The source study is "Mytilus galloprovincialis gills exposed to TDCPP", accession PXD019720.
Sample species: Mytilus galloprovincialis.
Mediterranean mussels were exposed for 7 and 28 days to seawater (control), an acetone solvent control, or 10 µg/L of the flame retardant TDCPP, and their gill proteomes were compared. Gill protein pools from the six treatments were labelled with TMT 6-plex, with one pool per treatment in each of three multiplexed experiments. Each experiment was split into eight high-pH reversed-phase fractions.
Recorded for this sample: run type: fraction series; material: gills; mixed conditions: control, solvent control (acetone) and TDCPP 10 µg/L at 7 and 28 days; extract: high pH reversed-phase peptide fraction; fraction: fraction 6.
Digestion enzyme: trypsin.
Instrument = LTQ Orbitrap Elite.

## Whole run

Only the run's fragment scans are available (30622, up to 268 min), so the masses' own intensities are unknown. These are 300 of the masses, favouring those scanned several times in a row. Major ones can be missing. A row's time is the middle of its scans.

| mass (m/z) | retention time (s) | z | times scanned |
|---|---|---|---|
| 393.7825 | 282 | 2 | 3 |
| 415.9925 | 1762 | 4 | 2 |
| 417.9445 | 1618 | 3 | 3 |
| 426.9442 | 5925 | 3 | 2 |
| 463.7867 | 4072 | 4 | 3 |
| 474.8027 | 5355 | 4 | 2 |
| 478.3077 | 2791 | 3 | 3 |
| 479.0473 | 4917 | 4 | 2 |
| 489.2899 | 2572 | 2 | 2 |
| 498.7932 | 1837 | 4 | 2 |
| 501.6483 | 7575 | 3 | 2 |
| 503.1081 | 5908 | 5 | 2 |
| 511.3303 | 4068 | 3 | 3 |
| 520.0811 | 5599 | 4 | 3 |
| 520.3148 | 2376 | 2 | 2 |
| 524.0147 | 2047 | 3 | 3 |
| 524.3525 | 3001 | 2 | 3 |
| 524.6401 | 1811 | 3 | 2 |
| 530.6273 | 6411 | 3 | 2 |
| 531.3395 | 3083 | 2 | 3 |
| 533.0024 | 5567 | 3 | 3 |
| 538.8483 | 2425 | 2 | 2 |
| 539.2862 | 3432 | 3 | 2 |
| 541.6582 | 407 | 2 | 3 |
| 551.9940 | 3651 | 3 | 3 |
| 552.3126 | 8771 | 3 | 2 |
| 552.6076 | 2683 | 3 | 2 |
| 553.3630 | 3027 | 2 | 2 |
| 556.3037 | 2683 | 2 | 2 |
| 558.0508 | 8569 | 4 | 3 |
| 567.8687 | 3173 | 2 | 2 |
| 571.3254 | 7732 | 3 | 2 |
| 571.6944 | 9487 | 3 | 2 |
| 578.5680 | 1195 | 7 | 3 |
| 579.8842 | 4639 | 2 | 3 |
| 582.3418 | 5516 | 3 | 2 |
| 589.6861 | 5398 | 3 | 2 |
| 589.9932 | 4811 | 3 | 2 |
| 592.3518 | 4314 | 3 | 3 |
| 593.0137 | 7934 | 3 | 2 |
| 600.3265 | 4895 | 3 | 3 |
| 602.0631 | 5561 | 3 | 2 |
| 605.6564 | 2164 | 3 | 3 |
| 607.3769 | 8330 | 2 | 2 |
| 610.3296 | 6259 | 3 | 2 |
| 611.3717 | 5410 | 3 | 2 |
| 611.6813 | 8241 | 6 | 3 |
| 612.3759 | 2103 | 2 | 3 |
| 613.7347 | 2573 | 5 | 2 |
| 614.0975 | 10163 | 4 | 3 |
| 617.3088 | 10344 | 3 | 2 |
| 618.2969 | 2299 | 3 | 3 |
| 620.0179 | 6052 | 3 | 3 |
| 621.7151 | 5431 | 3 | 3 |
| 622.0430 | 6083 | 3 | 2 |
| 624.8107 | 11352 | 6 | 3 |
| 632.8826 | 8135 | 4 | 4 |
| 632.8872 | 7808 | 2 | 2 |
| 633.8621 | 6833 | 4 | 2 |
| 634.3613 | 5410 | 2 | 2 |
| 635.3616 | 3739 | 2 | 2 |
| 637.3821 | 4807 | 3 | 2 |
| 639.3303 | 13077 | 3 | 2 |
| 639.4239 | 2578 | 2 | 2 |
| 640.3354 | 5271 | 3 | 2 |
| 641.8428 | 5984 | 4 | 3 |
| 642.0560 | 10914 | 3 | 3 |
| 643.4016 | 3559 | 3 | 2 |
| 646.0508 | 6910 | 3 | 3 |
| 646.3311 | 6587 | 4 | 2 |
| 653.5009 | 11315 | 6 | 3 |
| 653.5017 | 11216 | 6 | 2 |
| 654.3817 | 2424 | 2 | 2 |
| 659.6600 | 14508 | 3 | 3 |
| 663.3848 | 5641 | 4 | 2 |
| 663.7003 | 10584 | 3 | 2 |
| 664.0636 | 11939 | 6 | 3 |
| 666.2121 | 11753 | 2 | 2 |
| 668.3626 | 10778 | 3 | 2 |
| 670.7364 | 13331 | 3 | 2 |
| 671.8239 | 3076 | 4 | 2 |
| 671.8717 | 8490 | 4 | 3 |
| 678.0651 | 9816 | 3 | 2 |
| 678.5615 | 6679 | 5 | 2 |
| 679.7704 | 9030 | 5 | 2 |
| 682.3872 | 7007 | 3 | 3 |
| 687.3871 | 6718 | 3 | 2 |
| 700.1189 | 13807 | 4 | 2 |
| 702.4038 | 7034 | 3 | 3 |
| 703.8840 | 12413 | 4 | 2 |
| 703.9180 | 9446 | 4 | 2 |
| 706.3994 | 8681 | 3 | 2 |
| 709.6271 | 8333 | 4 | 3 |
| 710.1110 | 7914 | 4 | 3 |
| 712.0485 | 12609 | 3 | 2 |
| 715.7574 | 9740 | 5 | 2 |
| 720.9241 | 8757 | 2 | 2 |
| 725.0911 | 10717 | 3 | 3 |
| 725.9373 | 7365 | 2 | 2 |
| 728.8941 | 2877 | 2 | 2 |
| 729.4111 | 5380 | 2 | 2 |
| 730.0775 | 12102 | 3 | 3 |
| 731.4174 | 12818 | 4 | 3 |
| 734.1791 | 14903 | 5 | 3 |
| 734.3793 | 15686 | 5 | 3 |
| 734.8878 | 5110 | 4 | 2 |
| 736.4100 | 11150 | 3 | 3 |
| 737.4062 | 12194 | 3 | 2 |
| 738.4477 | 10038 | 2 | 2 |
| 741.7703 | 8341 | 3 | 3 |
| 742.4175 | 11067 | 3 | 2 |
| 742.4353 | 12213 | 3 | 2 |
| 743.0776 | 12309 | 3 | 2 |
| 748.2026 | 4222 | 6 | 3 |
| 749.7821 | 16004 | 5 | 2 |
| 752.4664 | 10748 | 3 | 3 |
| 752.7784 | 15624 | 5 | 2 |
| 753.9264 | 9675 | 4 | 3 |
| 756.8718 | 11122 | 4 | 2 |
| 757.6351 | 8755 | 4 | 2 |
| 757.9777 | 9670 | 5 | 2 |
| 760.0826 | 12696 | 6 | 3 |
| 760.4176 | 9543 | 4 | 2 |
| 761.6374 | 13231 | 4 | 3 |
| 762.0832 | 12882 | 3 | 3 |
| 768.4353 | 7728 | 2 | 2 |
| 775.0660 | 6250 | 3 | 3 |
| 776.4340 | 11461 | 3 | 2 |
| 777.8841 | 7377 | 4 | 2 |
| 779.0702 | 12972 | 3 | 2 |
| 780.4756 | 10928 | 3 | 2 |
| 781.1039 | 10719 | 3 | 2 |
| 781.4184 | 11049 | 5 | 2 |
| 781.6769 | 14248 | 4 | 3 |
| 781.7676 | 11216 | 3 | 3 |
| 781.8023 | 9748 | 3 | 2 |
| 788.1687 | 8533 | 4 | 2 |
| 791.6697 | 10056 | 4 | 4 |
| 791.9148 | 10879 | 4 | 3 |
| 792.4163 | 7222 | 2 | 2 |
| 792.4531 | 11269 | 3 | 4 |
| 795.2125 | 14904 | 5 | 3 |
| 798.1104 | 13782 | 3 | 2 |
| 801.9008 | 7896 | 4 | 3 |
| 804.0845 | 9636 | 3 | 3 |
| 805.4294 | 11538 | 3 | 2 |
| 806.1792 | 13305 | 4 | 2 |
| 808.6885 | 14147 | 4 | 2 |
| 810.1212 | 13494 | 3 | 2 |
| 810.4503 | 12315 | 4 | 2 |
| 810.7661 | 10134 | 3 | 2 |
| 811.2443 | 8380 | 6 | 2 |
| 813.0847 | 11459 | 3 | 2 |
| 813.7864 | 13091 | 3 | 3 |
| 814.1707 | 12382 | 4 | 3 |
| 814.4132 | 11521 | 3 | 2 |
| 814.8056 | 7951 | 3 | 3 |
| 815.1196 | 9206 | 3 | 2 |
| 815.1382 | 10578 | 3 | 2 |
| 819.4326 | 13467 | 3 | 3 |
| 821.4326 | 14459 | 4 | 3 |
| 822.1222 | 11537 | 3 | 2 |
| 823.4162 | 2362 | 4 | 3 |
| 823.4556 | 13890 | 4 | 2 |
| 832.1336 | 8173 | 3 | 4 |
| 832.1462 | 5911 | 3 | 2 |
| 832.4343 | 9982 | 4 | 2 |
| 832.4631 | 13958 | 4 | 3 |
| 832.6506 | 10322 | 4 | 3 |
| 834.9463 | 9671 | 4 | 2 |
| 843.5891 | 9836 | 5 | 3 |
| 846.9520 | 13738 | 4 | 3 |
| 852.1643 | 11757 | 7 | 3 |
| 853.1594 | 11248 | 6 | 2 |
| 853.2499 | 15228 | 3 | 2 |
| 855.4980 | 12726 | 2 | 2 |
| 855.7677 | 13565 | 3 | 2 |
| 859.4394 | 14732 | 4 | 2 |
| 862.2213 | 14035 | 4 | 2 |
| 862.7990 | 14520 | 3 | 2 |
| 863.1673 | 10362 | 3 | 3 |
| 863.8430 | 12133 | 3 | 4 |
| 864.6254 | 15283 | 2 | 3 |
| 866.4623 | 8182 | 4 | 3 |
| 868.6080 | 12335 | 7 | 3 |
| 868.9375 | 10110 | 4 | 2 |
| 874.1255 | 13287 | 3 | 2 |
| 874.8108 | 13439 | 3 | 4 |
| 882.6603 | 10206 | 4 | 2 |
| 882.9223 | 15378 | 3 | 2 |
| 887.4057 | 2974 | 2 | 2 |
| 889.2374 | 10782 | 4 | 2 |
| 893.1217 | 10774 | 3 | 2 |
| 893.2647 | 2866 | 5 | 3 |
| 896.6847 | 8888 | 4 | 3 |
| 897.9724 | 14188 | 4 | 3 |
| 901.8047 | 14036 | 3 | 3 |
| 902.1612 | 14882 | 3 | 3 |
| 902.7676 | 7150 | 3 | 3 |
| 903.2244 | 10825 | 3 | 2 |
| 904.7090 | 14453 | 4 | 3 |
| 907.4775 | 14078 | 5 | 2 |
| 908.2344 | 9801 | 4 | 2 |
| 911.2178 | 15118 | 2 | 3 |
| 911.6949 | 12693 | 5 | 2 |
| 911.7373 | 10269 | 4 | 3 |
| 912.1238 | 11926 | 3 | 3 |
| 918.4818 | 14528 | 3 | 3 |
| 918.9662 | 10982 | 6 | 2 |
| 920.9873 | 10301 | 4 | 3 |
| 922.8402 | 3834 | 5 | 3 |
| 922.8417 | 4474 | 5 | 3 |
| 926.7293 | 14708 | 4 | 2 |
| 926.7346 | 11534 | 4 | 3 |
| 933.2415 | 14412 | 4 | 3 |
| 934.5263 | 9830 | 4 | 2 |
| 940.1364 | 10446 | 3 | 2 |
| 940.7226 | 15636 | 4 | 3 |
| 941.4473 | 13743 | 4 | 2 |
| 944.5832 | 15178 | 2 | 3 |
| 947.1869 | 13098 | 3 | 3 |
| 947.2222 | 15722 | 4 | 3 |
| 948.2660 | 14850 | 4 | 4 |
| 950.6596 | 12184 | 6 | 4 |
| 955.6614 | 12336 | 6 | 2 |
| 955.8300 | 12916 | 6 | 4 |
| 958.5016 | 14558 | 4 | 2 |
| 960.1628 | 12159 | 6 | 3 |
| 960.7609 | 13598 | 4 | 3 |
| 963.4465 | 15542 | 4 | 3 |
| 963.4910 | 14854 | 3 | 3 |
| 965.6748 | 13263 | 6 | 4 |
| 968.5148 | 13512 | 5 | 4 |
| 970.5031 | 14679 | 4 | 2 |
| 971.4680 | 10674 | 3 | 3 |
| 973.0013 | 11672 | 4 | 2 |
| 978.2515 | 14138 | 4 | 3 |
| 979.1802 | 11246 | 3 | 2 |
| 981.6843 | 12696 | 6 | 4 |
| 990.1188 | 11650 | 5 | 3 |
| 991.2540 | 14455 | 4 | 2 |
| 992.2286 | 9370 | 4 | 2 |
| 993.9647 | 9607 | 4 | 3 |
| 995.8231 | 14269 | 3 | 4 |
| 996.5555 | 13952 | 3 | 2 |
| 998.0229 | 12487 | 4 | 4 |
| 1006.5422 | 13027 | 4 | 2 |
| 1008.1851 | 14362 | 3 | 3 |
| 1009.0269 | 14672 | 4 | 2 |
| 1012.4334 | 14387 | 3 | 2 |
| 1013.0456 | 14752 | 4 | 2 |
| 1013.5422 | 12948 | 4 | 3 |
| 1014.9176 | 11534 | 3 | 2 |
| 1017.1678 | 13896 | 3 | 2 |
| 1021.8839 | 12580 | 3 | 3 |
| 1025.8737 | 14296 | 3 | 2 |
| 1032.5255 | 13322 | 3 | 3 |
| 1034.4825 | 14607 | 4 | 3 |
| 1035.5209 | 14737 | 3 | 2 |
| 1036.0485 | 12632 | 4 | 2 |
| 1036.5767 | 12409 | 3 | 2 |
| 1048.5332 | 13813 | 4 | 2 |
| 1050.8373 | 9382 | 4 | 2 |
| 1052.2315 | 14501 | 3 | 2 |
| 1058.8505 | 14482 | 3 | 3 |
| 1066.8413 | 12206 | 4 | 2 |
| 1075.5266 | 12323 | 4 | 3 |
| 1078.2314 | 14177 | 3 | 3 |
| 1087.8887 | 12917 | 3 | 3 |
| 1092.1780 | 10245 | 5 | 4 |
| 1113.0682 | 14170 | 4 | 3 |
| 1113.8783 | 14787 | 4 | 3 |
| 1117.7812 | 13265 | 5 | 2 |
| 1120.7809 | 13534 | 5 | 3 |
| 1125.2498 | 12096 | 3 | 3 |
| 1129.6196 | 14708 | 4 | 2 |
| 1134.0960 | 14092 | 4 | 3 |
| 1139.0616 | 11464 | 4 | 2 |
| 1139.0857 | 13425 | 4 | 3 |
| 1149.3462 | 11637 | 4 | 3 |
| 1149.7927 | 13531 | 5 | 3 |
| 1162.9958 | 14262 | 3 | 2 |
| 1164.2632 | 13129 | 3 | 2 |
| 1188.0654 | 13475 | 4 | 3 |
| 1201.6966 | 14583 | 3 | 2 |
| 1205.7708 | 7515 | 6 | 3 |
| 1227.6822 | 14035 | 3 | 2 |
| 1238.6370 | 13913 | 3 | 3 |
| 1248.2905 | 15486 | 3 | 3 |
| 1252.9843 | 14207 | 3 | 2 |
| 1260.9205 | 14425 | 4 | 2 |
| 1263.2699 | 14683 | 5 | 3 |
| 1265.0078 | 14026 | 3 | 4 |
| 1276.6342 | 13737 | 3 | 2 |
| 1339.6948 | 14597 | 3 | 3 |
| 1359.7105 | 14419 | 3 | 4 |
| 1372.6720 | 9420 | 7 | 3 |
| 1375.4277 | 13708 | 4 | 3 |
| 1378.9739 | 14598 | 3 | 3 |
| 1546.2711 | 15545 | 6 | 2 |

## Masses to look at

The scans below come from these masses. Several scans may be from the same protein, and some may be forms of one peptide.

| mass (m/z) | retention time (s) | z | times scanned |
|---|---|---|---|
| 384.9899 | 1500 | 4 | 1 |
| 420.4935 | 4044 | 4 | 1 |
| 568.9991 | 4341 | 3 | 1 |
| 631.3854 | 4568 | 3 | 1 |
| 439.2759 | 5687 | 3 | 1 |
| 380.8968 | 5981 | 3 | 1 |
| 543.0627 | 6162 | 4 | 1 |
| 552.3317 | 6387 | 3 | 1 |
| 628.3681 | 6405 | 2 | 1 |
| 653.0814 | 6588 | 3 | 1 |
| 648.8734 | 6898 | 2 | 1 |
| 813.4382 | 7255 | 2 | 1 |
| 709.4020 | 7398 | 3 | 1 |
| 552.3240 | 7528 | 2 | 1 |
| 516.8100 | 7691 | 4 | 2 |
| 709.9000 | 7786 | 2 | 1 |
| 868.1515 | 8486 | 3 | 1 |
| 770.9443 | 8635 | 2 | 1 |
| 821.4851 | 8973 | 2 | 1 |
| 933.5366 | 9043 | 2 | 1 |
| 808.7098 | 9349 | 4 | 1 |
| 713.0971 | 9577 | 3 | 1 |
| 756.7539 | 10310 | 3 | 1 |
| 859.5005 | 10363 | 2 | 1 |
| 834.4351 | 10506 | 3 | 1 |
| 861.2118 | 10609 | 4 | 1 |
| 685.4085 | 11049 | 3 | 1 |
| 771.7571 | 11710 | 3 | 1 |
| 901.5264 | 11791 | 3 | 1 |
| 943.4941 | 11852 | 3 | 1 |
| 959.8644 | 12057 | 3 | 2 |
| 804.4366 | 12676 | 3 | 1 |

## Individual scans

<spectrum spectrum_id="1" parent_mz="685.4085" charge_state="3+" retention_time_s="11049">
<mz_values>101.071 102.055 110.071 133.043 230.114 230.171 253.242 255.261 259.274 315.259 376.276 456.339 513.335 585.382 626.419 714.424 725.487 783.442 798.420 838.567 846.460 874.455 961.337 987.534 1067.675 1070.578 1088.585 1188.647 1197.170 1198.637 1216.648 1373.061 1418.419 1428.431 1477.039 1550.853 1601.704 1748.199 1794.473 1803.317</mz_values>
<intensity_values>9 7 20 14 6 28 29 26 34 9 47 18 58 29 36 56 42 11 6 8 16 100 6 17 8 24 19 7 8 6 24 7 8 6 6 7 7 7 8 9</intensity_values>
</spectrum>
Annotation:
- y1, 376.276
- y2, 513.335
- y3, 626.419
- y4, 725.487
- y5, 838.567
- y7, 1067.675
- b2, 456.339
- b3, 585.382
- b4, 714.424
- b5, 874.455
- b6, 987.534
- b7, 1088.585
- b8, 1216.648
- b7-18, 1070.578
- b8-18, 1198.637
- a1, 315.259
- a5, 846.460
- a8, 1188.647
- internal TQ, 230.114
- imm Q, 101.071
- imm E, 102.055
- imm H, 110.071
- imm C(cam), 133.043
- intact tag, 230.171
First choice: [TMT6plex]-LIEEC[Carbamidomethyl]ITQIVLHK[TMT6plex]
How sure: secure, 99%

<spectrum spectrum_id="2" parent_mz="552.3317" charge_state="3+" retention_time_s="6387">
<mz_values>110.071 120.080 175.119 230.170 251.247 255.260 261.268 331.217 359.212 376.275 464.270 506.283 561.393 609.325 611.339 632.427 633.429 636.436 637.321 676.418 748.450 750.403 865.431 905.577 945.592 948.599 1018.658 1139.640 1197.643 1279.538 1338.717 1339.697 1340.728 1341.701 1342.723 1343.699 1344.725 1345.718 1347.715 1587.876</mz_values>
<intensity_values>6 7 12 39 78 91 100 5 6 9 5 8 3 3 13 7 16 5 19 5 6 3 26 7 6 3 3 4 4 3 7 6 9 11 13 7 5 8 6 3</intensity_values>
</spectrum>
Annotation:
- y1, 376.275
- y4, 905.577
- y5, 1018.658
- b1, 359.212
- b2, 506.283
- b3, 637.321
- b4, 750.403
- b5, 865.431
- a1, 331.217
- a3, 609.325
- imm F, 120.080
- intact tag, 230.170
First choice: [TMT6plex]-EFMLN[Deamidated]GK[TMT6plex]K[TMT6plex]
How sure: secure, 99%

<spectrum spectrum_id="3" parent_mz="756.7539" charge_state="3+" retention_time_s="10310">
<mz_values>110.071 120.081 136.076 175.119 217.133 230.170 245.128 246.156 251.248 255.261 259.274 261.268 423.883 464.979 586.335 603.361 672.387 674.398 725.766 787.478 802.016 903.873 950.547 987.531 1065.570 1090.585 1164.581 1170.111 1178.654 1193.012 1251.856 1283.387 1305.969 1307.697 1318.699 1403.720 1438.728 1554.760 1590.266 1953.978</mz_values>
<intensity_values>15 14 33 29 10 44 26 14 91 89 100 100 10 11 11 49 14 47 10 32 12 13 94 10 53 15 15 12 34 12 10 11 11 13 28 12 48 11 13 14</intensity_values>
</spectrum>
Annotation:
- y1, 175.119
- y2, 246.156
- y5, 603.361
- y6, 674.398
- y7, 787.478
- y8, 950.547
- y9, 1065.570
- y10, 1178.654
- y11, 1307.697
- y12, 1438.728
- b5, 1090.585
- b7, 1318.699
- y5-17, 586.335
- internal PF-28, 217.133
- internal PF, 245.128
- imm F, 120.081
- imm Y, 136.076
- intact tag, 230.170
First choice: [TMT6plex]-K[TMT6plex]QDMEIDYLAPFIAR
How sure: secure, 99%

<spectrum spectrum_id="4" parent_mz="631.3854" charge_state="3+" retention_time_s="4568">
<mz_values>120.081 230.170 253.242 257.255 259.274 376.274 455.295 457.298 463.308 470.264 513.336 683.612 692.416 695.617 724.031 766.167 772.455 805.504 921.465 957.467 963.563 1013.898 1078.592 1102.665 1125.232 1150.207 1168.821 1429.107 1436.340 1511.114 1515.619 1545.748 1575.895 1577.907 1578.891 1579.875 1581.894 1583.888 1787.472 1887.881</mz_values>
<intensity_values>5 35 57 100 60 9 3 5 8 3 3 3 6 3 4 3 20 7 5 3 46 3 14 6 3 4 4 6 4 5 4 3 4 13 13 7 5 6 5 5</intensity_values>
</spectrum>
Annotation:
- y1, 376.274
- y2, 463.308
- y4, 692.416
- y5, 805.504
- y7, 963.563
- y8, 1078.592
- b3, 457.298
- intact tag, 230.170
First choice: [TMT6plex]-AGVK[TMT6plex]N[Deamidated]GTLTQSK[TMT6plex]
How sure: probable, 90%

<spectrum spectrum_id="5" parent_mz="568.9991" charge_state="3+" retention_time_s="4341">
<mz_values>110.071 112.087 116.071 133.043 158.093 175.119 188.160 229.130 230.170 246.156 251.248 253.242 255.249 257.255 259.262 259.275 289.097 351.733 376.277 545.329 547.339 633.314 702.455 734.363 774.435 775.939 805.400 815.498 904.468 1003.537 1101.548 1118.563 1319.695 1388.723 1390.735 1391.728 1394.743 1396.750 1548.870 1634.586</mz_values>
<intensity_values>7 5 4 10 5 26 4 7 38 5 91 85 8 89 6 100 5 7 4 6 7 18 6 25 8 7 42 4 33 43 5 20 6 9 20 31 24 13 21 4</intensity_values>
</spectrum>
Annotation:
- y1, 175.119
- y2, 246.156
- y6, 633.314
- y7, 734.363
- y8, 805.400
- y9, 904.468
- y10, 1003.537
- y11, 1118.563
- b2, 702.455
- b2^2, 351.733
- y1-17, 158.093
- y2-17, 229.130
- internal GC[Carbamidomethyl]A, 289.097
- imm R-17, 112.087
- imm C(cam), 133.043
- intact tag, 230.170
First choice: [TMT6plex]-K[TMT6plex]DVVATGC[Carbamidomethyl]AVAR
How sure: secure, 99%

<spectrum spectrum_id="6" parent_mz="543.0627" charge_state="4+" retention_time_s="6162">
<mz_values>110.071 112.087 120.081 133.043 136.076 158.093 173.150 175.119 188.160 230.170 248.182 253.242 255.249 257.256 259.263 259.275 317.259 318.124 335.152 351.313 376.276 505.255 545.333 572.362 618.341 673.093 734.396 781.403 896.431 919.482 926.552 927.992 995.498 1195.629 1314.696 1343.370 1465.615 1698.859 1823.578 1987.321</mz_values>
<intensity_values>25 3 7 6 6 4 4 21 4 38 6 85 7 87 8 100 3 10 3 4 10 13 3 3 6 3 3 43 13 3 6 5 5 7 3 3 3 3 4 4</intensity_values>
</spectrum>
Annotation:
- y1, 175.119
- y2, 335.152
- y4, 505.255
- y5, 618.341
- y6, 781.403
- y7, 896.431
- y8, 995.498
- y10^2, 734.396
- y1-17, 158.093
- y2-17, 318.124
- internal DK[TMT6plex]V, 572.362
- imm R-17, 112.087
- imm C(cam), 133.043
- imm Y, 136.076
- intact tag, 230.170
First choice: [TMT6plex]-K[TMT6plex]DDK[TMT6plex]VDYLGLC[Carbamidomethyl]R
How sure: secure, 99%

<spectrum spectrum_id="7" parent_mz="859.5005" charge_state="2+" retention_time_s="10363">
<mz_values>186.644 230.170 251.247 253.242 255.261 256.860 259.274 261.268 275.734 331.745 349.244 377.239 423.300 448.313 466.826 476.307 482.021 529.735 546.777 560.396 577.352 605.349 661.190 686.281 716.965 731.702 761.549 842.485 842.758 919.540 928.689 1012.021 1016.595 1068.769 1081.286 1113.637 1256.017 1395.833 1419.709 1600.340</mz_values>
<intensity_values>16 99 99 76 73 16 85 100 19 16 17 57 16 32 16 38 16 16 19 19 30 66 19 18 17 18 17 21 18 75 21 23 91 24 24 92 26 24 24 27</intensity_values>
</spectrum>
Annotation:
- y3, 560.396
- y6, 919.540
- y7, 1016.595
- b1, 377.239
- b2, 476.307
- b3, 605.349
- a1, 349.244
- a2, 448.313
- a3, 577.352
- intact tag, 230.170
First choice: [TMT6plex]-FVEPPPFDLAK[TMT6plex]
How sure: secure, 99%

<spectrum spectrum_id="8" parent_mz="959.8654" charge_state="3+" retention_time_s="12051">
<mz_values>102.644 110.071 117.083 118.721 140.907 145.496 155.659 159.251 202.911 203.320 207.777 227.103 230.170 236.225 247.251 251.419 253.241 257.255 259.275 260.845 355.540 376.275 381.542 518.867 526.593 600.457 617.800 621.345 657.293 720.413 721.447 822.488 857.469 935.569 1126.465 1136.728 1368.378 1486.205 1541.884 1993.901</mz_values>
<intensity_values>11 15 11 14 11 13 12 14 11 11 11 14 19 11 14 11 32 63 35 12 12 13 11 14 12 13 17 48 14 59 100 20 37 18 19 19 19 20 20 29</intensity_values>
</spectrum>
Annotation:
- y1, 376.275
- y4, 721.447
- y5, 822.488
- y6, 935.569
- b3, 621.345
- b4, 720.413
- b5, 857.469
- imm H, 110.071
- intact tag, 230.170
First choice: [TMT6plex]-DIYVHPELFSVENGLLTPTFK[TMT6plex]
How sure: probable, 90%

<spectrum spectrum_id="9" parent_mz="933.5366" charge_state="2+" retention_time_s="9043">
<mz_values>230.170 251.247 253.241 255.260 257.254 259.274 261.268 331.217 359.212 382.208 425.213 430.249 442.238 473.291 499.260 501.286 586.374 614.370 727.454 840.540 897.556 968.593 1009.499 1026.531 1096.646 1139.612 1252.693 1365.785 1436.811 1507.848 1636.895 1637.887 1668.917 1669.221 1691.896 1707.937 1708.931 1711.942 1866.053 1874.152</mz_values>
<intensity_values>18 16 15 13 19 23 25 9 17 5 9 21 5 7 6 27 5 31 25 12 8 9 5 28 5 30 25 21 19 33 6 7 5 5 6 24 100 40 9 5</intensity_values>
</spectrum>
Annotation: none
First choice: unidentified

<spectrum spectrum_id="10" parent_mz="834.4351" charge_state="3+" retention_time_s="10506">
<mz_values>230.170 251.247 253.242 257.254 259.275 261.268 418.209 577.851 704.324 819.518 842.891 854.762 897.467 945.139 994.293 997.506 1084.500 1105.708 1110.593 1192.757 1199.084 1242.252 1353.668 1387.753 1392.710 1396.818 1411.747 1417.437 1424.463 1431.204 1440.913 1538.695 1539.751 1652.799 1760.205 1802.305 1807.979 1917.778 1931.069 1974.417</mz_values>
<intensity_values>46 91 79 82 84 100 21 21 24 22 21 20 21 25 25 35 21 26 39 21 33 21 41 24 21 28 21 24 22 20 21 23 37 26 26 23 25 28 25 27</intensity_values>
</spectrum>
Annotation:
- y8, 997.506
- y9, 1110.593
- y11, 1353.668
- y12, 1539.751
- y3-17, 418.209
- a3, 819.518
- intact tag, 230.170
First choice: [TMT6plex]-MK[TMT6plex]EDWENITFNLSPYR
How sure: probable, 90%

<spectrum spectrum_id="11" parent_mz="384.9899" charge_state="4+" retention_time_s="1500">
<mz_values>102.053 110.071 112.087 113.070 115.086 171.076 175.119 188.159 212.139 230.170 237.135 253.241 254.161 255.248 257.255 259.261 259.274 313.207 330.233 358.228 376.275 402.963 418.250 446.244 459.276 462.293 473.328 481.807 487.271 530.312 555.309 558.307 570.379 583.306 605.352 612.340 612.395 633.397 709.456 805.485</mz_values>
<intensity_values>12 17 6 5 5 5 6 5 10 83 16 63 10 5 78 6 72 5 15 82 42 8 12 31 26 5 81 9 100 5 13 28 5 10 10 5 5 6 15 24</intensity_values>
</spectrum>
Annotation:
- y1, 376.275
- y2, 473.328
- b1, 358.228
- b2, 487.271
- b3, 558.307
- y4-17, 709.456
- y6-17^2, 481.807
- b6-17^2, 446.244
- a1, 330.233
- a2, 459.276
- a3, 530.312
- internal PR, 254.161
- imm E, 102.053
- imm R-17, 112.087
- intact tag, 230.170
First choice: [TMT6plex]-QEAPRPRPK[TMT6plex]
How sure: secure, 99%

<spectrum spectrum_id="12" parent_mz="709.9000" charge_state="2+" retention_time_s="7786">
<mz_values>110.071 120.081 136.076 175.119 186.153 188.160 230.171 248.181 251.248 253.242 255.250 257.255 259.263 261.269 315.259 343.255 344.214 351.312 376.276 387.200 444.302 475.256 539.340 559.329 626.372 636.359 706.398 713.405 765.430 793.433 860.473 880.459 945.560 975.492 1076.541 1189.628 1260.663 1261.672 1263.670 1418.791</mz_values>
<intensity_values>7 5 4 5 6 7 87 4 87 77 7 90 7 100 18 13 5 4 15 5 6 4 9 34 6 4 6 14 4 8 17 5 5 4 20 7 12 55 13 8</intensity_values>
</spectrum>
Annotation:
- y1, 376.276
- y2, 539.340
- y3, 626.372
- y4, 713.405
- y5, 860.473
- y6, 975.492
- y7, 1076.541
- b1, 343.255
- b2, 444.302
- b3, 559.329
- b4, 706.398
- b5, 793.433
- b6, 880.459
- a1, 315.259
- a5, 765.430
- prec, 1418.791
- imm F, 120.081
- imm Y, 136.076
- intact tag, 230.171
First choice: [TMT6plex]-ITDFSSYK[TMT6plex]
How sure: secure, 99%

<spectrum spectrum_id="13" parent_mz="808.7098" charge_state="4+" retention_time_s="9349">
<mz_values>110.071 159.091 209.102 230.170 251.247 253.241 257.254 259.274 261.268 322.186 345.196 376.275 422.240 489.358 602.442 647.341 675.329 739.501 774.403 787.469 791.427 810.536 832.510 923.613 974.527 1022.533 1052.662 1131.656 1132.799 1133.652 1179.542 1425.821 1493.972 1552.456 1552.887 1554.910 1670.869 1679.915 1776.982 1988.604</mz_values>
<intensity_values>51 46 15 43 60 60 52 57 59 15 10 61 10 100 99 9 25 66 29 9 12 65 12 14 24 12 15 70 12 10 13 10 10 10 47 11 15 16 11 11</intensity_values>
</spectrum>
Annotation:
- y1, 376.275
- y2, 489.358
- y3, 602.442
- y4, 739.501
- y5, 810.536
- y6, 923.613
- y7, 1052.662
- y12, 1679.915
- b1, 345.196
- b4, 675.329
- b5, 774.403
- b6, 1131.656
- b10, 1552.887
- a4, 647.341
- internal AH, 209.102
- internal IAH, 322.186
- internal PPVQ, 422.240
- imm H, 110.071
- imm W, 159.091
- intact tag, 230.170
First choice: [TMT6plex]-DGC[Carbamidomethyl]IVK[TMT6plex]PPVQPETNWEIAHLIK[TMT6plex]
How sure: secure, 99%

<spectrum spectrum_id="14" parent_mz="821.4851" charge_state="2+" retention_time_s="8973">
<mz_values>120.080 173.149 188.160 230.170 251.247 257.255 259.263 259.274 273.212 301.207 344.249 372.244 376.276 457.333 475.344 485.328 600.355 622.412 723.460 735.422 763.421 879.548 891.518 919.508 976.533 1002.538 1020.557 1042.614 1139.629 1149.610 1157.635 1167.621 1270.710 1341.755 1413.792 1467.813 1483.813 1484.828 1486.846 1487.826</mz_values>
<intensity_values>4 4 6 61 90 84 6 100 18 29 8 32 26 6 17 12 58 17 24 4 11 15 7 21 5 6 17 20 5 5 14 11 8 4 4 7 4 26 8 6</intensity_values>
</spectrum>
Annotation:
- y1, 376.276
- y2, 475.344
- y3, 622.412
- y4, 723.460
- y6, 879.548
- y7, 1042.614
- y8, 1157.635
- y10, 1341.755
- b1, 301.207
- b2, 372.244
- b3, 485.328
- b4, 600.355
- b5, 763.421
- b7, 919.508
- b8, 1020.557
- b9, 1167.621
- y8-18, 1139.629
- b8-18, 1002.538
- b9-18, 1149.610
- a1, 273.212
- a2, 344.249
- a3, 457.333
- a5, 735.422
- a7, 891.518
- imm F, 120.080
- intact tag, 230.170
First choice: [TMT6plex]-AAIDYGVTFVK[TMT6plex]
How sure: secure, 99%

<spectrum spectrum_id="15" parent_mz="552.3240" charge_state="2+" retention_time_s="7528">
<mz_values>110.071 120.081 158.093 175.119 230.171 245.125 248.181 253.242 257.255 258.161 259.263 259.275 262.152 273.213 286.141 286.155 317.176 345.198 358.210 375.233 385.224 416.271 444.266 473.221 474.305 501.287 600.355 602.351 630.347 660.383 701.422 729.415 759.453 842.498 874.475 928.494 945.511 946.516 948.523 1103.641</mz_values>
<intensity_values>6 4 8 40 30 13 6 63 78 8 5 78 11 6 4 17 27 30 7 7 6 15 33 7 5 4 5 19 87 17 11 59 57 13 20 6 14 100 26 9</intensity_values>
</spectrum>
Annotation:
- y1, 175.119
- y2, 262.152
- y3, 375.233
- y4, 474.305
- y5, 660.383
- y6, 759.453
- b1, 345.198
- b2, 444.266
- b3, 630.347
- b4, 729.415
- b5, 842.498
- y1-17, 158.093
- y2-17, 245.125
- y3-17, 358.210
- a2, 416.271
- a3, 602.351
- a4, 701.422
- prec, 1103.641
- internal VW-28, 258.161
- internal VW, 286.155
- internal VWV, 385.224
- intact tag, 230.171
First choice: [TMT6plex]-DVWVLSR
How sure: secure, 99%

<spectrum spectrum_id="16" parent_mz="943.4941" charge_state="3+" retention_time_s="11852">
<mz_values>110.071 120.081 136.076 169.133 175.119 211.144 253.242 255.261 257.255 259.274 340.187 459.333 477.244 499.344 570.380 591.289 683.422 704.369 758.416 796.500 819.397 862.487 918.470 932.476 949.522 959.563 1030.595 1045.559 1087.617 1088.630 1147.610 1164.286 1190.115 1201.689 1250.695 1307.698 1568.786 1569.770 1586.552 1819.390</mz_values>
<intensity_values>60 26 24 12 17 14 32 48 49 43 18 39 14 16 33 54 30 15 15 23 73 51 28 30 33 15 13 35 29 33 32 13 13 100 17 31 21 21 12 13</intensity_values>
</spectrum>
Annotation:
- y1, 175.119
- y6, 683.422
- y7, 796.500
- y8, 959.563
- y9, 1030.595
- y10, 1087.617
- y11, 1250.695
- y12, 1307.698
- y14, 1568.786
- b3, 499.344
- b4, 570.380
- b6, 862.487
- b7, 949.522
- b9, 1147.610
- imm Y, 136.076
- y10 M+1, 1088.630
First choice: [TMT6plex]-IGVAYESPTIC[Carbamidomethyl]TGYGAYIANPLLR
How sure: probable, 90%

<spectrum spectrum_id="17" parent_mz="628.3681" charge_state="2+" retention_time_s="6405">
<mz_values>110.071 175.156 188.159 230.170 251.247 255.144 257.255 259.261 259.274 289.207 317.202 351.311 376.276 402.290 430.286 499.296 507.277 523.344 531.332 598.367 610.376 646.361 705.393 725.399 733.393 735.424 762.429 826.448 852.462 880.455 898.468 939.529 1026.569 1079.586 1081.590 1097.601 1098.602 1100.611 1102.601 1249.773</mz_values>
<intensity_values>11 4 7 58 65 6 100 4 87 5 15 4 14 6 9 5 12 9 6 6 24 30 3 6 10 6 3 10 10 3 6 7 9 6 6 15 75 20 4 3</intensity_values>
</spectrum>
Annotation:
- y1, 376.276
- y2, 523.344
- y3, 610.376
- y4, 725.399
- y5, 826.448
- y6, 939.529
- b1, 317.202
- b2, 430.286
- b3, 531.332
- b4, 646.361
- b5, 733.393
- b6, 880.455
- a1, 289.207
- a2, 402.290
- a5, 705.393
- a6, 852.462
- intact tag, 230.170
First choice: [TMT6plex]-SLTDSFK[TMT6plex]
How sure: secure, 99%

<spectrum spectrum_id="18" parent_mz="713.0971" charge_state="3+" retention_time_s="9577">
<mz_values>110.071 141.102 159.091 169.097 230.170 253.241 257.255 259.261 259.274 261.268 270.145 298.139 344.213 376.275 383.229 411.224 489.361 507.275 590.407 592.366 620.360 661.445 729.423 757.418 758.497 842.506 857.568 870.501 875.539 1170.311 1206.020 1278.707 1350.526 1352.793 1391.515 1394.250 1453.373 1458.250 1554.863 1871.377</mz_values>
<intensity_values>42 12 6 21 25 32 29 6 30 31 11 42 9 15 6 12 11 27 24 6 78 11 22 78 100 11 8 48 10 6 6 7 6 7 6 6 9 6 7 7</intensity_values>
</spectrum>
Annotation:
- y1, 376.275
- y2, 489.361
- y3, 590.407
- y4, 661.445
- y5, 758.497
- y6, 857.568
- b1, 344.213
- b2, 507.275
- b3, 620.360
- b4, 757.418
- b5, 870.501
- a3, 592.366
- a4, 729.423
- a5, 842.506
- internal PA-28, 141.102
- internal PA, 169.097
- internal PAT, 270.145
- internal PAE, 298.139
- internal PATL, 383.229
- internal LPAE, 411.224
- imm H, 110.071
- intact tag, 230.170
First choice: [TMT6plex]-NYLHLPAEIVPATLK[TMT6plex]
How sure: secure, 99%

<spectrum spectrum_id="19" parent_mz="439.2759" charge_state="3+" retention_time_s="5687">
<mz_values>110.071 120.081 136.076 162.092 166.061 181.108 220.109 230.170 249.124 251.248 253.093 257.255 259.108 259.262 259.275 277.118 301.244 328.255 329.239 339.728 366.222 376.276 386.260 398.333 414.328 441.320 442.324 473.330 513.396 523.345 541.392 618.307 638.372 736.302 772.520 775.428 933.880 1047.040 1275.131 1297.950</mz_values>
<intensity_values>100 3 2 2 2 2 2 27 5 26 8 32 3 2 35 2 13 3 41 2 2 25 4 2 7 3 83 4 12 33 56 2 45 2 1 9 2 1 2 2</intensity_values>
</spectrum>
Annotation:
- y1, 376.276
- y2, 523.345
- y3, 638.372
- y4, 775.428
- b1, 329.239
- b2, 442.324
- b3, 541.392
- b4^2, 339.728
- a1, 301.244
- a2, 414.328
- a3, 513.396
- internal HD, 253.093
- imm H, 110.071
- imm F, 120.081
- intact tag, 230.170
First choice: [TMT6plex]-VLVHDFK[TMT6plex]
How sure: secure, 99%

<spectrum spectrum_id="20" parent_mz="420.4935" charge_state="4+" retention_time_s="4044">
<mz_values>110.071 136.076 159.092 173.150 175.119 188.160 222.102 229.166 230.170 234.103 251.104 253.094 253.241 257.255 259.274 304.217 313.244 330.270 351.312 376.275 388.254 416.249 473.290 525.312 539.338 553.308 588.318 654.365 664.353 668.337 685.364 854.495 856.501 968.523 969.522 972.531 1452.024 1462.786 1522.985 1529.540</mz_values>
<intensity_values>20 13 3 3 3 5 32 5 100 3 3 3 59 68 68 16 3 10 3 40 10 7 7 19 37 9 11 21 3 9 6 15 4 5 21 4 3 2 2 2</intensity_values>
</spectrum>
Annotation:
- y1, 376.275
- y2, 539.338
- y3, 654.365
- b1, 416.249
- b2, 553.308
- b3, 668.337
- a1, 388.254
- a2, 525.312
- internal DK[TMT6plex]D, 588.318
- imm H, 110.071
- imm Y, 136.076
- imm W, 159.092
- intact tag, 230.170
First choice: [TMT6plex]-WHDK[TMT6plex]DYK[TMT6plex]
How sure: secure, 99%

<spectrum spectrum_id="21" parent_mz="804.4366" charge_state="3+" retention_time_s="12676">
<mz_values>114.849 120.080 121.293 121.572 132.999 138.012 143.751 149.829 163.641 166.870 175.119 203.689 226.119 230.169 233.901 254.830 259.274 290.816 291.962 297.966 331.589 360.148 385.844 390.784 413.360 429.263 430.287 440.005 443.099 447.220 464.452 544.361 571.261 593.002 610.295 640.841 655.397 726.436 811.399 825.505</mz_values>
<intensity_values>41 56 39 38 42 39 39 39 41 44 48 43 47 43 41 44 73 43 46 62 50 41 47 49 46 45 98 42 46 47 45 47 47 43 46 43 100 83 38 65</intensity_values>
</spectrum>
Annotation:
- y1, 175.119
- y6, 811.399
- b2, 430.287
- b4, 655.397
- b5, 726.436
- b6, 825.505
- imm F, 120.080
- intact tag, 230.169
First choice: [TMT6plex]-TVPQAVFDLLTWQELEHR
How sure: probable, 90%

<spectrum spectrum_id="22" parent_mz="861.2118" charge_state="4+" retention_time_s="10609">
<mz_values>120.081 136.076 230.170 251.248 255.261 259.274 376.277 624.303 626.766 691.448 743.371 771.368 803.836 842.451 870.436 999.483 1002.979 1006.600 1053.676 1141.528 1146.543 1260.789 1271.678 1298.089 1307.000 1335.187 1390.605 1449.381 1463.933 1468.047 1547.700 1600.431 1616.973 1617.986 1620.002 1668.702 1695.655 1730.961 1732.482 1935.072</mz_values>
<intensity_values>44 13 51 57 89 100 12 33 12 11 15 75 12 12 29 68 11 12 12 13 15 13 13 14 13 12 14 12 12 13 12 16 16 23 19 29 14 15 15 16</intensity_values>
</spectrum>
Annotation:
- y1, 376.277
- b3, 624.303
- b4, 771.368
- b5, 870.436
- b6, 999.483
- b7, 1146.543
- b9, 1390.605
- b11, 1668.702
- a4, 743.371
- imm F, 120.081
- imm Y, 136.076
- intact tag, 230.170
First choice: [TMT6plex]-SFC[Carbamidomethyl]FVEFEDYDPVDK[TMT6plex]C[Carbamidomethyl]VLK[TMT6plex]K[TMT6plex]
How sure: probable, 90%

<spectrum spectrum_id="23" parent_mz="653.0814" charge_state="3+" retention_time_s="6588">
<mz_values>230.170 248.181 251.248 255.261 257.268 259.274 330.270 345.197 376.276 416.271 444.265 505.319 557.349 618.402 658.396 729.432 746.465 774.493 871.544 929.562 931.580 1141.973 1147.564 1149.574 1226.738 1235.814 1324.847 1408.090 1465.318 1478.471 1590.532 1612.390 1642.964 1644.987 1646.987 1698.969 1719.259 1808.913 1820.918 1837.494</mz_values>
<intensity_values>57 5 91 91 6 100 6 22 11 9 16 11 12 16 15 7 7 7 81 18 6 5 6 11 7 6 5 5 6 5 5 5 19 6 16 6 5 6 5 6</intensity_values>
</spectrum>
Annotation:
- y1, 376.276
- y2, 505.319
- y3, 618.402
- y5, 774.493
- y6, 871.544
- b1, 345.197
- b2, 444.265
- b3, 557.349
- b4, 658.396
- b5, 729.432
- a2, 416.271
- intact tag, 230.170
First choice: [TMT6plex]-DVITAK[TMT6plex]PGVIEK[TMT6plex]
How sure: secure, 99%

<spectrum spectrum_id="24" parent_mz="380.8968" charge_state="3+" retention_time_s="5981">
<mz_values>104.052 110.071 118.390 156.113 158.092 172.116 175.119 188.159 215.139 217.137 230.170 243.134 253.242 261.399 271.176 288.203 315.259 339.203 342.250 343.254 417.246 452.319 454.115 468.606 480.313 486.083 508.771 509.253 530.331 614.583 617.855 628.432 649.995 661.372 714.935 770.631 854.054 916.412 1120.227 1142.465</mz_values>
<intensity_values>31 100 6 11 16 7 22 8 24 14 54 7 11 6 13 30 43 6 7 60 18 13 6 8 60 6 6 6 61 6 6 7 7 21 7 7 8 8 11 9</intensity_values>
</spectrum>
Annotation:
- y1, 175.119
- y2, 288.203
- y3, 417.246
- y4, 530.331
- y5, 661.372
- b1, 343.254
- b2, 480.313
- y1-17, 158.092
- y2-17, 271.176
- a1, 315.259
- a2, 452.319
- internal LE-28, 215.139
- internal LE, 243.134
- imm M, 104.052
- imm H, 110.071
- intact tag, 230.170
First choice: [TMT6plex]-IHMLELR
How sure: probable, 95%

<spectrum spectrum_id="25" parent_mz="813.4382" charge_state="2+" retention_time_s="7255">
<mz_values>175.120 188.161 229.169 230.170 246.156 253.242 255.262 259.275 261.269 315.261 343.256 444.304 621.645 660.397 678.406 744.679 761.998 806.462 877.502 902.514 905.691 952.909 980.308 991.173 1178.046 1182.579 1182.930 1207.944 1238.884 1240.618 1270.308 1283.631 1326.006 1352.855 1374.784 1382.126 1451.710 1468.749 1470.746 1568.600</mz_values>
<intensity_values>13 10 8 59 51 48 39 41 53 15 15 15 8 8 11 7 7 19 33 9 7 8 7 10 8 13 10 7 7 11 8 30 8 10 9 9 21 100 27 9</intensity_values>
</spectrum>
Annotation:
- y1, 175.120
- y2, 246.156
- y11, 1182.579
- y12, 1283.631
- b1, 343.256
- b2, 444.304
- b4, 678.406
- b5, 806.462
- b6, 877.502
- b4-18, 660.397
- a1, 315.261
- intact tag, 230.170
First choice: [TMT6plex]-ITFSQAISTSDAR
How sure: secure, 99%

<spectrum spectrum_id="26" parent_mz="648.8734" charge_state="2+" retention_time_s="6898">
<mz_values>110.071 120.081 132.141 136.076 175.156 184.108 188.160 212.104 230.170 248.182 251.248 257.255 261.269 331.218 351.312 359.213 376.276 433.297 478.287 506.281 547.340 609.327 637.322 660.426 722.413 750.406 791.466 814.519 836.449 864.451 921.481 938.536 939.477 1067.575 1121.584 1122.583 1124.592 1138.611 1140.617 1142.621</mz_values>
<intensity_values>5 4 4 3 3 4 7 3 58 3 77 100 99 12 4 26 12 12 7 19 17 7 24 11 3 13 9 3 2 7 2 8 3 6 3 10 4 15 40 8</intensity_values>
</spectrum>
Relative to scan 2, the neutral mass is about 358.24 Da lighter. Shared peaks include that scan's b1, b2, b3, b4 and y1. Shifted by that mass: that scan's y4 to 547.340 (y3 here), y5 to 660.426 (y4 here).
Annotation:
- y1, 376.276
- y2, 433.297
- y3, 547.340
- y4, 660.426
- y5, 791.466
- y6, 938.536
- b1, 359.213
- b2, 506.281
- b3, 637.322
- b4, 750.406
- b5, 864.451
- a1, 331.218
- a2, 478.287
- a3, 609.327
- a4, 722.413
- a5, 836.449
- imm F, 120.081
- intact tag, 230.170
First choice: [TMT6plex]-EFMLNGK[TMT6plex]
How sure: secure, 99%

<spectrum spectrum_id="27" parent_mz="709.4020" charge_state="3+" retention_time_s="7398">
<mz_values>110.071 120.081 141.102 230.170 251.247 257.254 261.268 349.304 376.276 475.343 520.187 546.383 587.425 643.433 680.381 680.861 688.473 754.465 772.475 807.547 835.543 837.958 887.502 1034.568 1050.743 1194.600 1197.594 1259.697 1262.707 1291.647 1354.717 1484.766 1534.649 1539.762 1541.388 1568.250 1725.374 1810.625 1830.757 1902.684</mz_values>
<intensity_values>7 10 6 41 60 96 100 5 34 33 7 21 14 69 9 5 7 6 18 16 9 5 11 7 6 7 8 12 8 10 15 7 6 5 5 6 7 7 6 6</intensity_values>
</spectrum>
Annotation:
- y1, 376.276
- y2, 475.343
- y3, 546.383
- y4, 643.433
- y5, 772.475
- y6, 887.502
- y7, 1034.568
- y8, 1194.600
- y9, 1291.647
- y11, 1539.762
- b1, 587.425
- b2, 688.473
- b3, 835.543
- b7, 1354.717
- y5-18, 754.465
- a3, 807.547
- internal PC[Carbamidomethyl]FD, 520.187
- imm F, 120.081
- intact tag, 230.170
First choice: [TMT6plex]-K[TMT6plex]TFPC[Carbamidomethyl]FDEPAVK[TMT6plex]
How sure: secure, 99%

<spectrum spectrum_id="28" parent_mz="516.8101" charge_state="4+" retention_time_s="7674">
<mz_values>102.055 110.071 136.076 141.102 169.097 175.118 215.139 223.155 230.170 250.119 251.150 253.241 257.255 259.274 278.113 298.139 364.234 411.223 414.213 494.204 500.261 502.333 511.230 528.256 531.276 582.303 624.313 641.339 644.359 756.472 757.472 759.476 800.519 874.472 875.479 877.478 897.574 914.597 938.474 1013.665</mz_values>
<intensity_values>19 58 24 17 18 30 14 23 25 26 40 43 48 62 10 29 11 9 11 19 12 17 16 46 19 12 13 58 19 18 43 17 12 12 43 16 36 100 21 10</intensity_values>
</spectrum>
Annotation:
- y1, 175.118
- y6, 914.597
- y7, 1013.665
- b2, 278.113
- b4, 528.256
- b5, 641.339
- b8, 938.474
- y5-17, 800.519
- y6-17, 897.574
- b4-17, 511.230
- b5-17, 624.313
- a2, 250.119
- a4, 500.261
- internal PA-28, 141.102
- internal PA, 169.097
- internal TL, 215.139
- internal LH-28, 223.155
- internal LH, 251.150
- internal PAE, 298.139
- internal LHL, 364.234
- internal LPAE, 411.223
- internal YLH, 414.213
- imm E, 102.055
- imm H, 110.071
- imm Y, 136.076
- intact tag, 230.170
First choice: NYLHLPAEIVPATLK[TMT6plex]R
How sure: probable, 90%

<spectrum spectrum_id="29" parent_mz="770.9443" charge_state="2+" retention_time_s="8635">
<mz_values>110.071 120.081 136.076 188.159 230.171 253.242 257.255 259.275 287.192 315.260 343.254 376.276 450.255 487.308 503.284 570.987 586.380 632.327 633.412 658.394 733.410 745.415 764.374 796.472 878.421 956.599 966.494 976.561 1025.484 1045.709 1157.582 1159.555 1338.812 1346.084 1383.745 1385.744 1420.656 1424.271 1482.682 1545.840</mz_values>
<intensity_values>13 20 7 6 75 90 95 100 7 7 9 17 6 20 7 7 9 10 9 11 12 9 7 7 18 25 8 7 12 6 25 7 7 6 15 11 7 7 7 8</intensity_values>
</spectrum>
Annotation:
- y1, 376.276
- y4, 633.412
- y5, 796.472
- b1, 343.254
- b2, 503.284
- b3, 632.327
- b4, 745.415
- a1, 315.260
- imm Y, 136.076
- intact tag, 230.171
First choice: [TMT6plex]-IC[Carbamidomethyl]ELYGSLK[TMT6plex]
How sure: probable, 85%

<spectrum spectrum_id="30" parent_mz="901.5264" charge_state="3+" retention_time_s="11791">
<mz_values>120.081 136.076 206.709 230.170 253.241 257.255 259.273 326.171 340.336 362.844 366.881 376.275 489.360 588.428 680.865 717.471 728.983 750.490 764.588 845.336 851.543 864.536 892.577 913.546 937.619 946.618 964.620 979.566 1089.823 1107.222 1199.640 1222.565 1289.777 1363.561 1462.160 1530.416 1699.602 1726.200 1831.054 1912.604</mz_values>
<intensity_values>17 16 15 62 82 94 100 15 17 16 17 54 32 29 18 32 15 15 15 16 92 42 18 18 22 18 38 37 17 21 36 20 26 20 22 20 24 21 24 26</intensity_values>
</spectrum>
Annotation:
- y1, 376.275
- y2, 489.360
- y3, 588.428
- y4, 717.471
- y5, 864.536
- y6, 979.566
- y8, 1199.640
- b2, 750.490
- b3, 851.543
- b4, 964.620
- b7, 1289.777
- b4-18, 946.618
- internal PID, 326.171
- imm F, 120.081
- imm Y, 136.076
- intact tag, 230.170
First choice: [TMT6plex]-K[TMT6plex]YTIPIDTLGYDFEVLK[TMT6plex]
How sure: secure, 99%

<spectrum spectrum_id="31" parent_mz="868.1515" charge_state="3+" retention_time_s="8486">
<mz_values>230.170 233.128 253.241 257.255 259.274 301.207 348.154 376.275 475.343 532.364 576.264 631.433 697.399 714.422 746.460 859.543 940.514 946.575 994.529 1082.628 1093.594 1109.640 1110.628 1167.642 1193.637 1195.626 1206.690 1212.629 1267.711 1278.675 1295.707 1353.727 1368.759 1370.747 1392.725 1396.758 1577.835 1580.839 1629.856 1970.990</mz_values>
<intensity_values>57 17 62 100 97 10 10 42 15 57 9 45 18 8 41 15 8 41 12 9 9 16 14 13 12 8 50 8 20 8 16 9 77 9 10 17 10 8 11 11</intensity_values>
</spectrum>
Annotation:
- y1, 376.275
- y2, 475.343
- y3, 532.364
- y4, 631.433
- y5, 746.460
- y6, 859.543
- y7, 946.575
- y8, 1109.640
- y9, 1206.690
- b1, 301.207
- b4, 714.422
- b6, 940.514
- b8, 1110.628
- b9, 1167.642
- b10, 1295.707
- b11, 1396.758
- b4-17, 697.399
- b7-17, 994.529
- b8-17, 1093.594
- b10-17, 1278.675
- a8, 1082.628
- a10, 1267.711
- a11, 1368.759
- internal PYS, 348.154
- internal PYSLD, 576.264
- intact tag, 230.170
First choice: [TMT6plex]-AWARPEAVGQTPYSLDVGVK[TMT6plex]
How sure: secure, 99%

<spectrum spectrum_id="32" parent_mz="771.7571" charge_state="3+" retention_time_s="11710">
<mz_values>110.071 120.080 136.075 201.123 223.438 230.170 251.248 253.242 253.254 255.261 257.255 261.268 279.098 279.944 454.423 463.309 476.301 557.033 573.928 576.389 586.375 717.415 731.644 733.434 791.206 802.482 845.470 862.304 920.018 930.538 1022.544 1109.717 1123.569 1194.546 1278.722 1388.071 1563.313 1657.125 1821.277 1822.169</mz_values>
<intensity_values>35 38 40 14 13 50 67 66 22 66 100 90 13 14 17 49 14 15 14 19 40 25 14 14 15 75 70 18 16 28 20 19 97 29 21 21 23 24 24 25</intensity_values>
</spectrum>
Annotation:
- y2, 463.309
- y3, 576.389
- y5, 802.482
- y6, 930.538
- b4, 586.375
- b5, 717.415
- b7, 845.470
- b9, 1123.569
- imm F, 120.080
- imm Y, 136.075
- intact tag, 230.170
First choice: [TMT6plex]-LATAMAGYDLFQPEISK[TMT6plex]
How sure: secure, 99%

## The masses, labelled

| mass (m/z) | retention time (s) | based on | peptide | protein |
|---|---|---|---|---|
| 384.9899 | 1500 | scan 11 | [TMT6plex]-QEAPRPRPK[TMT6plex] | Small subunit ribosomal protein S10e (A0A8B6F519) |
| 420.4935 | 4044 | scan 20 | [TMT6plex]-WHDK[TMT6plex]DYK[TMT6plex] | Small ribosomal subunit protein uS12 (A0A8B6DVT2) |
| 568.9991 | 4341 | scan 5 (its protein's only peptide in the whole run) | [TMT6plex]-K[TMT6plex]DVVATGC[Carbamidomethyl]AVAR | Probable aminopeptidase NPEPL1 (A0A8B6E1B2) (rests on one peptide) |
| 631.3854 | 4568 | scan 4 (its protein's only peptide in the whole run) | [TMT6plex]-AGVK[TMT6plex]N[Deamidated]GTLTQSK[TMT6plex] | Histone H1/5 (A0A8B6ETA9) (rests on one peptide) |
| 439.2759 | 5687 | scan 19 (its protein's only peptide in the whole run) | [TMT6plex]-VLVHDFK[TMT6plex] | Tensin (A0A8B6H8R7) (rests on one peptide) |
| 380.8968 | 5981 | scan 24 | [TMT6plex]-IHMLELR | Uncharacterized protein (A0A8B6H8R6) |
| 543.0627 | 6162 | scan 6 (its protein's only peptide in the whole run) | [TMT6plex]-K[TMT6plex]DDK[TMT6plex]VDYLGLC[Carbamidomethyl]R | Heat shock 70 kDa protein 12B (A0A8B6GHH8) (rests on one peptide) |
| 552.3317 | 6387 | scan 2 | [TMT6plex]-EFMLN[Deamidated]GK[TMT6plex]K[TMT6plex] | Heterogeneous nuclear ribonucleoprotein A1/A3 (A0A8B6D225) |
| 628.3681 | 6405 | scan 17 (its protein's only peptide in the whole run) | [TMT6plex]-SLTDSFK[TMT6plex] | EF-hand domain-containing protein (A0A8B6CV37) (rests on one peptide) |
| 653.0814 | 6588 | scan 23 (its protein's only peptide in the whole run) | [TMT6plex]-DVITAK[TMT6plex]PGVIEK[TMT6plex] | Calponin-homology (CH) domain-containing protein (A0A8B6CJY6) (rests on one peptide) |
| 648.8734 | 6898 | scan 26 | [TMT6plex]-EFMLNGK[TMT6plex] | Heterogeneous nuclear ribonucleoprotein A1/A3 (A0A8B6D225) |
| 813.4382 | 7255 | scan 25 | [TMT6plex]-ITFSQAISTSDAR | Dynein axonemal heavy chain 7 (A0A8B6FCI2) |
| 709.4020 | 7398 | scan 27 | [TMT6plex]-K[TMT6plex]TFPC[Carbamidomethyl]FDEPAVK[TMT6plex] | Aminopeptidase (A0A8B6HNS1) |
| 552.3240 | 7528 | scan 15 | [TMT6plex]-DVWVLSR | Aminopeptidase (A0A8B6HNS1) |
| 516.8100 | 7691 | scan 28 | NYLHLPAEIVPATLK[TMT6plex]R | Small subunit ribosomal protein S10e (A0A8B6F519) |
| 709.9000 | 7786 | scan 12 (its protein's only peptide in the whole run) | [TMT6plex]-ITDFSSYK[TMT6plex] | DOMON domain-containing protein (A0A8B6E7W6) (rests on one peptide) |
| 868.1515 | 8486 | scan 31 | [TMT6plex]-AWARPEAVGQTPYSLDVGVK[TMT6plex] | Aminopeptidase (A0A8B6HNS1) |
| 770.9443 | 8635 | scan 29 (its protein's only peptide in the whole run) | [TMT6plex]-IC[Carbamidomethyl]ELYGSLK[TMT6plex] | E3 SUMO-protein ligase RanBP2 (A0A8B6ERC0) (rests on one peptide) |
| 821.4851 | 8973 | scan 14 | [TMT6plex]-AAIDYGVTFVK[TMT6plex] | Thioredoxin domain-containing protein 5 (A0A8B6BT38) |
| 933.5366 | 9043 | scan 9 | unknown | - |
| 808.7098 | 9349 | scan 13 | [TMT6plex]-DGC[Carbamidomethyl]IVK[TMT6plex]PPVQPETNWEIAHLIK[TMT6plex] | Proteasome subunit beta (A0A8B6BMX1) |
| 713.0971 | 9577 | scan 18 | [TMT6plex]-NYLHLPAEIVPATLK[TMT6plex] | Small subunit ribosomal protein S10e (A0A8B6F519) |
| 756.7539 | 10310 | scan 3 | [TMT6plex]-K[TMT6plex]QDMEIDYLAPFIAR | Uncharacterized protein (A0A8B6H8R6) |
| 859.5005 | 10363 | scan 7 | [TMT6plex]-FVEPPPFDLAK[TMT6plex] | Dynein axonemal heavy chain 7 (A0A8B6FCI2) |
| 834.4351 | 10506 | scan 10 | [TMT6plex]-MK[TMT6plex]EDWENITFNLSPYR | Dynein axonemal heavy chain 7 (A0A8B6FCI2) |
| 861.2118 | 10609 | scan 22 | [TMT6plex]-SFC[Carbamidomethyl]FVEFEDYDPVDK[TMT6plex]C[Carbamidomethyl]VLK[TMT6plex]K[TMT6plex] | Heterogeneous nuclear ribonucleoprotein A1/A3 (A0A8B6D225) |
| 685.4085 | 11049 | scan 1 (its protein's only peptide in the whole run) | [TMT6plex]-LIEEC[Carbamidomethyl]ITQIVLHK[TMT6plex] | Diaphanous 2 (A0A8B6H362) (rests on one peptide) |
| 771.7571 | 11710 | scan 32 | [TMT6plex]-LATAMAGYDLFQPEISK[TMT6plex] | Dynein axonemal heavy chain 7 (A0A8B6FCI2) |
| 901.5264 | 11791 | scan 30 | [TMT6plex]-K[TMT6plex]YTIPIDTLGYDFEVLK[TMT6plex] | Dynein axonemal heavy chain 7 (A0A8B6FCI2) |
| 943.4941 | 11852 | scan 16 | [TMT6plex]-IGVAYESPTIC[Carbamidomethyl]TGYGAYIANPLLR | Proteasome subunit beta (A0A8B6BMX1) |
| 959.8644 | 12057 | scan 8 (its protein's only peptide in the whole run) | [TMT6plex]-DIYVHPELFSVENGLLTPTFK[TMT6plex] | Long-chain-fatty-acid-5-like ligase (A0A3R5TKZ2) (rests on one peptide) |
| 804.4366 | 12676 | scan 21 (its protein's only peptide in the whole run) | [TMT6plex]-TVPQAVFDLLTWQELEHR | E3 ubiquitin-protein ligase TRIP12 (A0A8B6BPI5) (rests on one peptide) |

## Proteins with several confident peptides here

- Scans 2, 22 and 26: 3 peptides of Heterogeneous nuclear ribonucleoprotein A1/A3 (MGAL_10B015944, A0A8B6D225). These scans cover residues 171-198 of its 355 residues.
- Scans 3 and 24: 2 peptides of Uncharacterized protein (MGAL_10B005756, A0A8B6H8R6). These scans cover residues 566-580 and 658-664 of its 693 residues.
- Scans 7, 10, 25, 30 and 32: 5 peptides of Dynein axonemal heavy chain 7 (MGAL_10B016039, A0A8B6FCI2). These scans cover residues 895-910, 1112-1124, 2335-2351, 3390-3400 and 3876-3892 of its 4006 residues.
- Scans 11, 18 and 28: 3 peptides of Small subunit ribosomal protein S10e (MGAL_10B009147, A0A8B6F519). These scans cover residues 99-114 and 118-126 of its 183 residues.
- Scans 13 and 16: 2 peptides of Proteasome subunit beta (MGAL_10B037470, A0A8B6BMX1). These scans cover residues 132-155 and 199-220 of its 223 residues.
- Scans 15, 27 and 31: 3 peptides of Aminopeptidase (MGAL_10B092216A, A0A8B6HNS1). These scans cover residues 202-213, 282-301 and 820-826 of its 947 residues.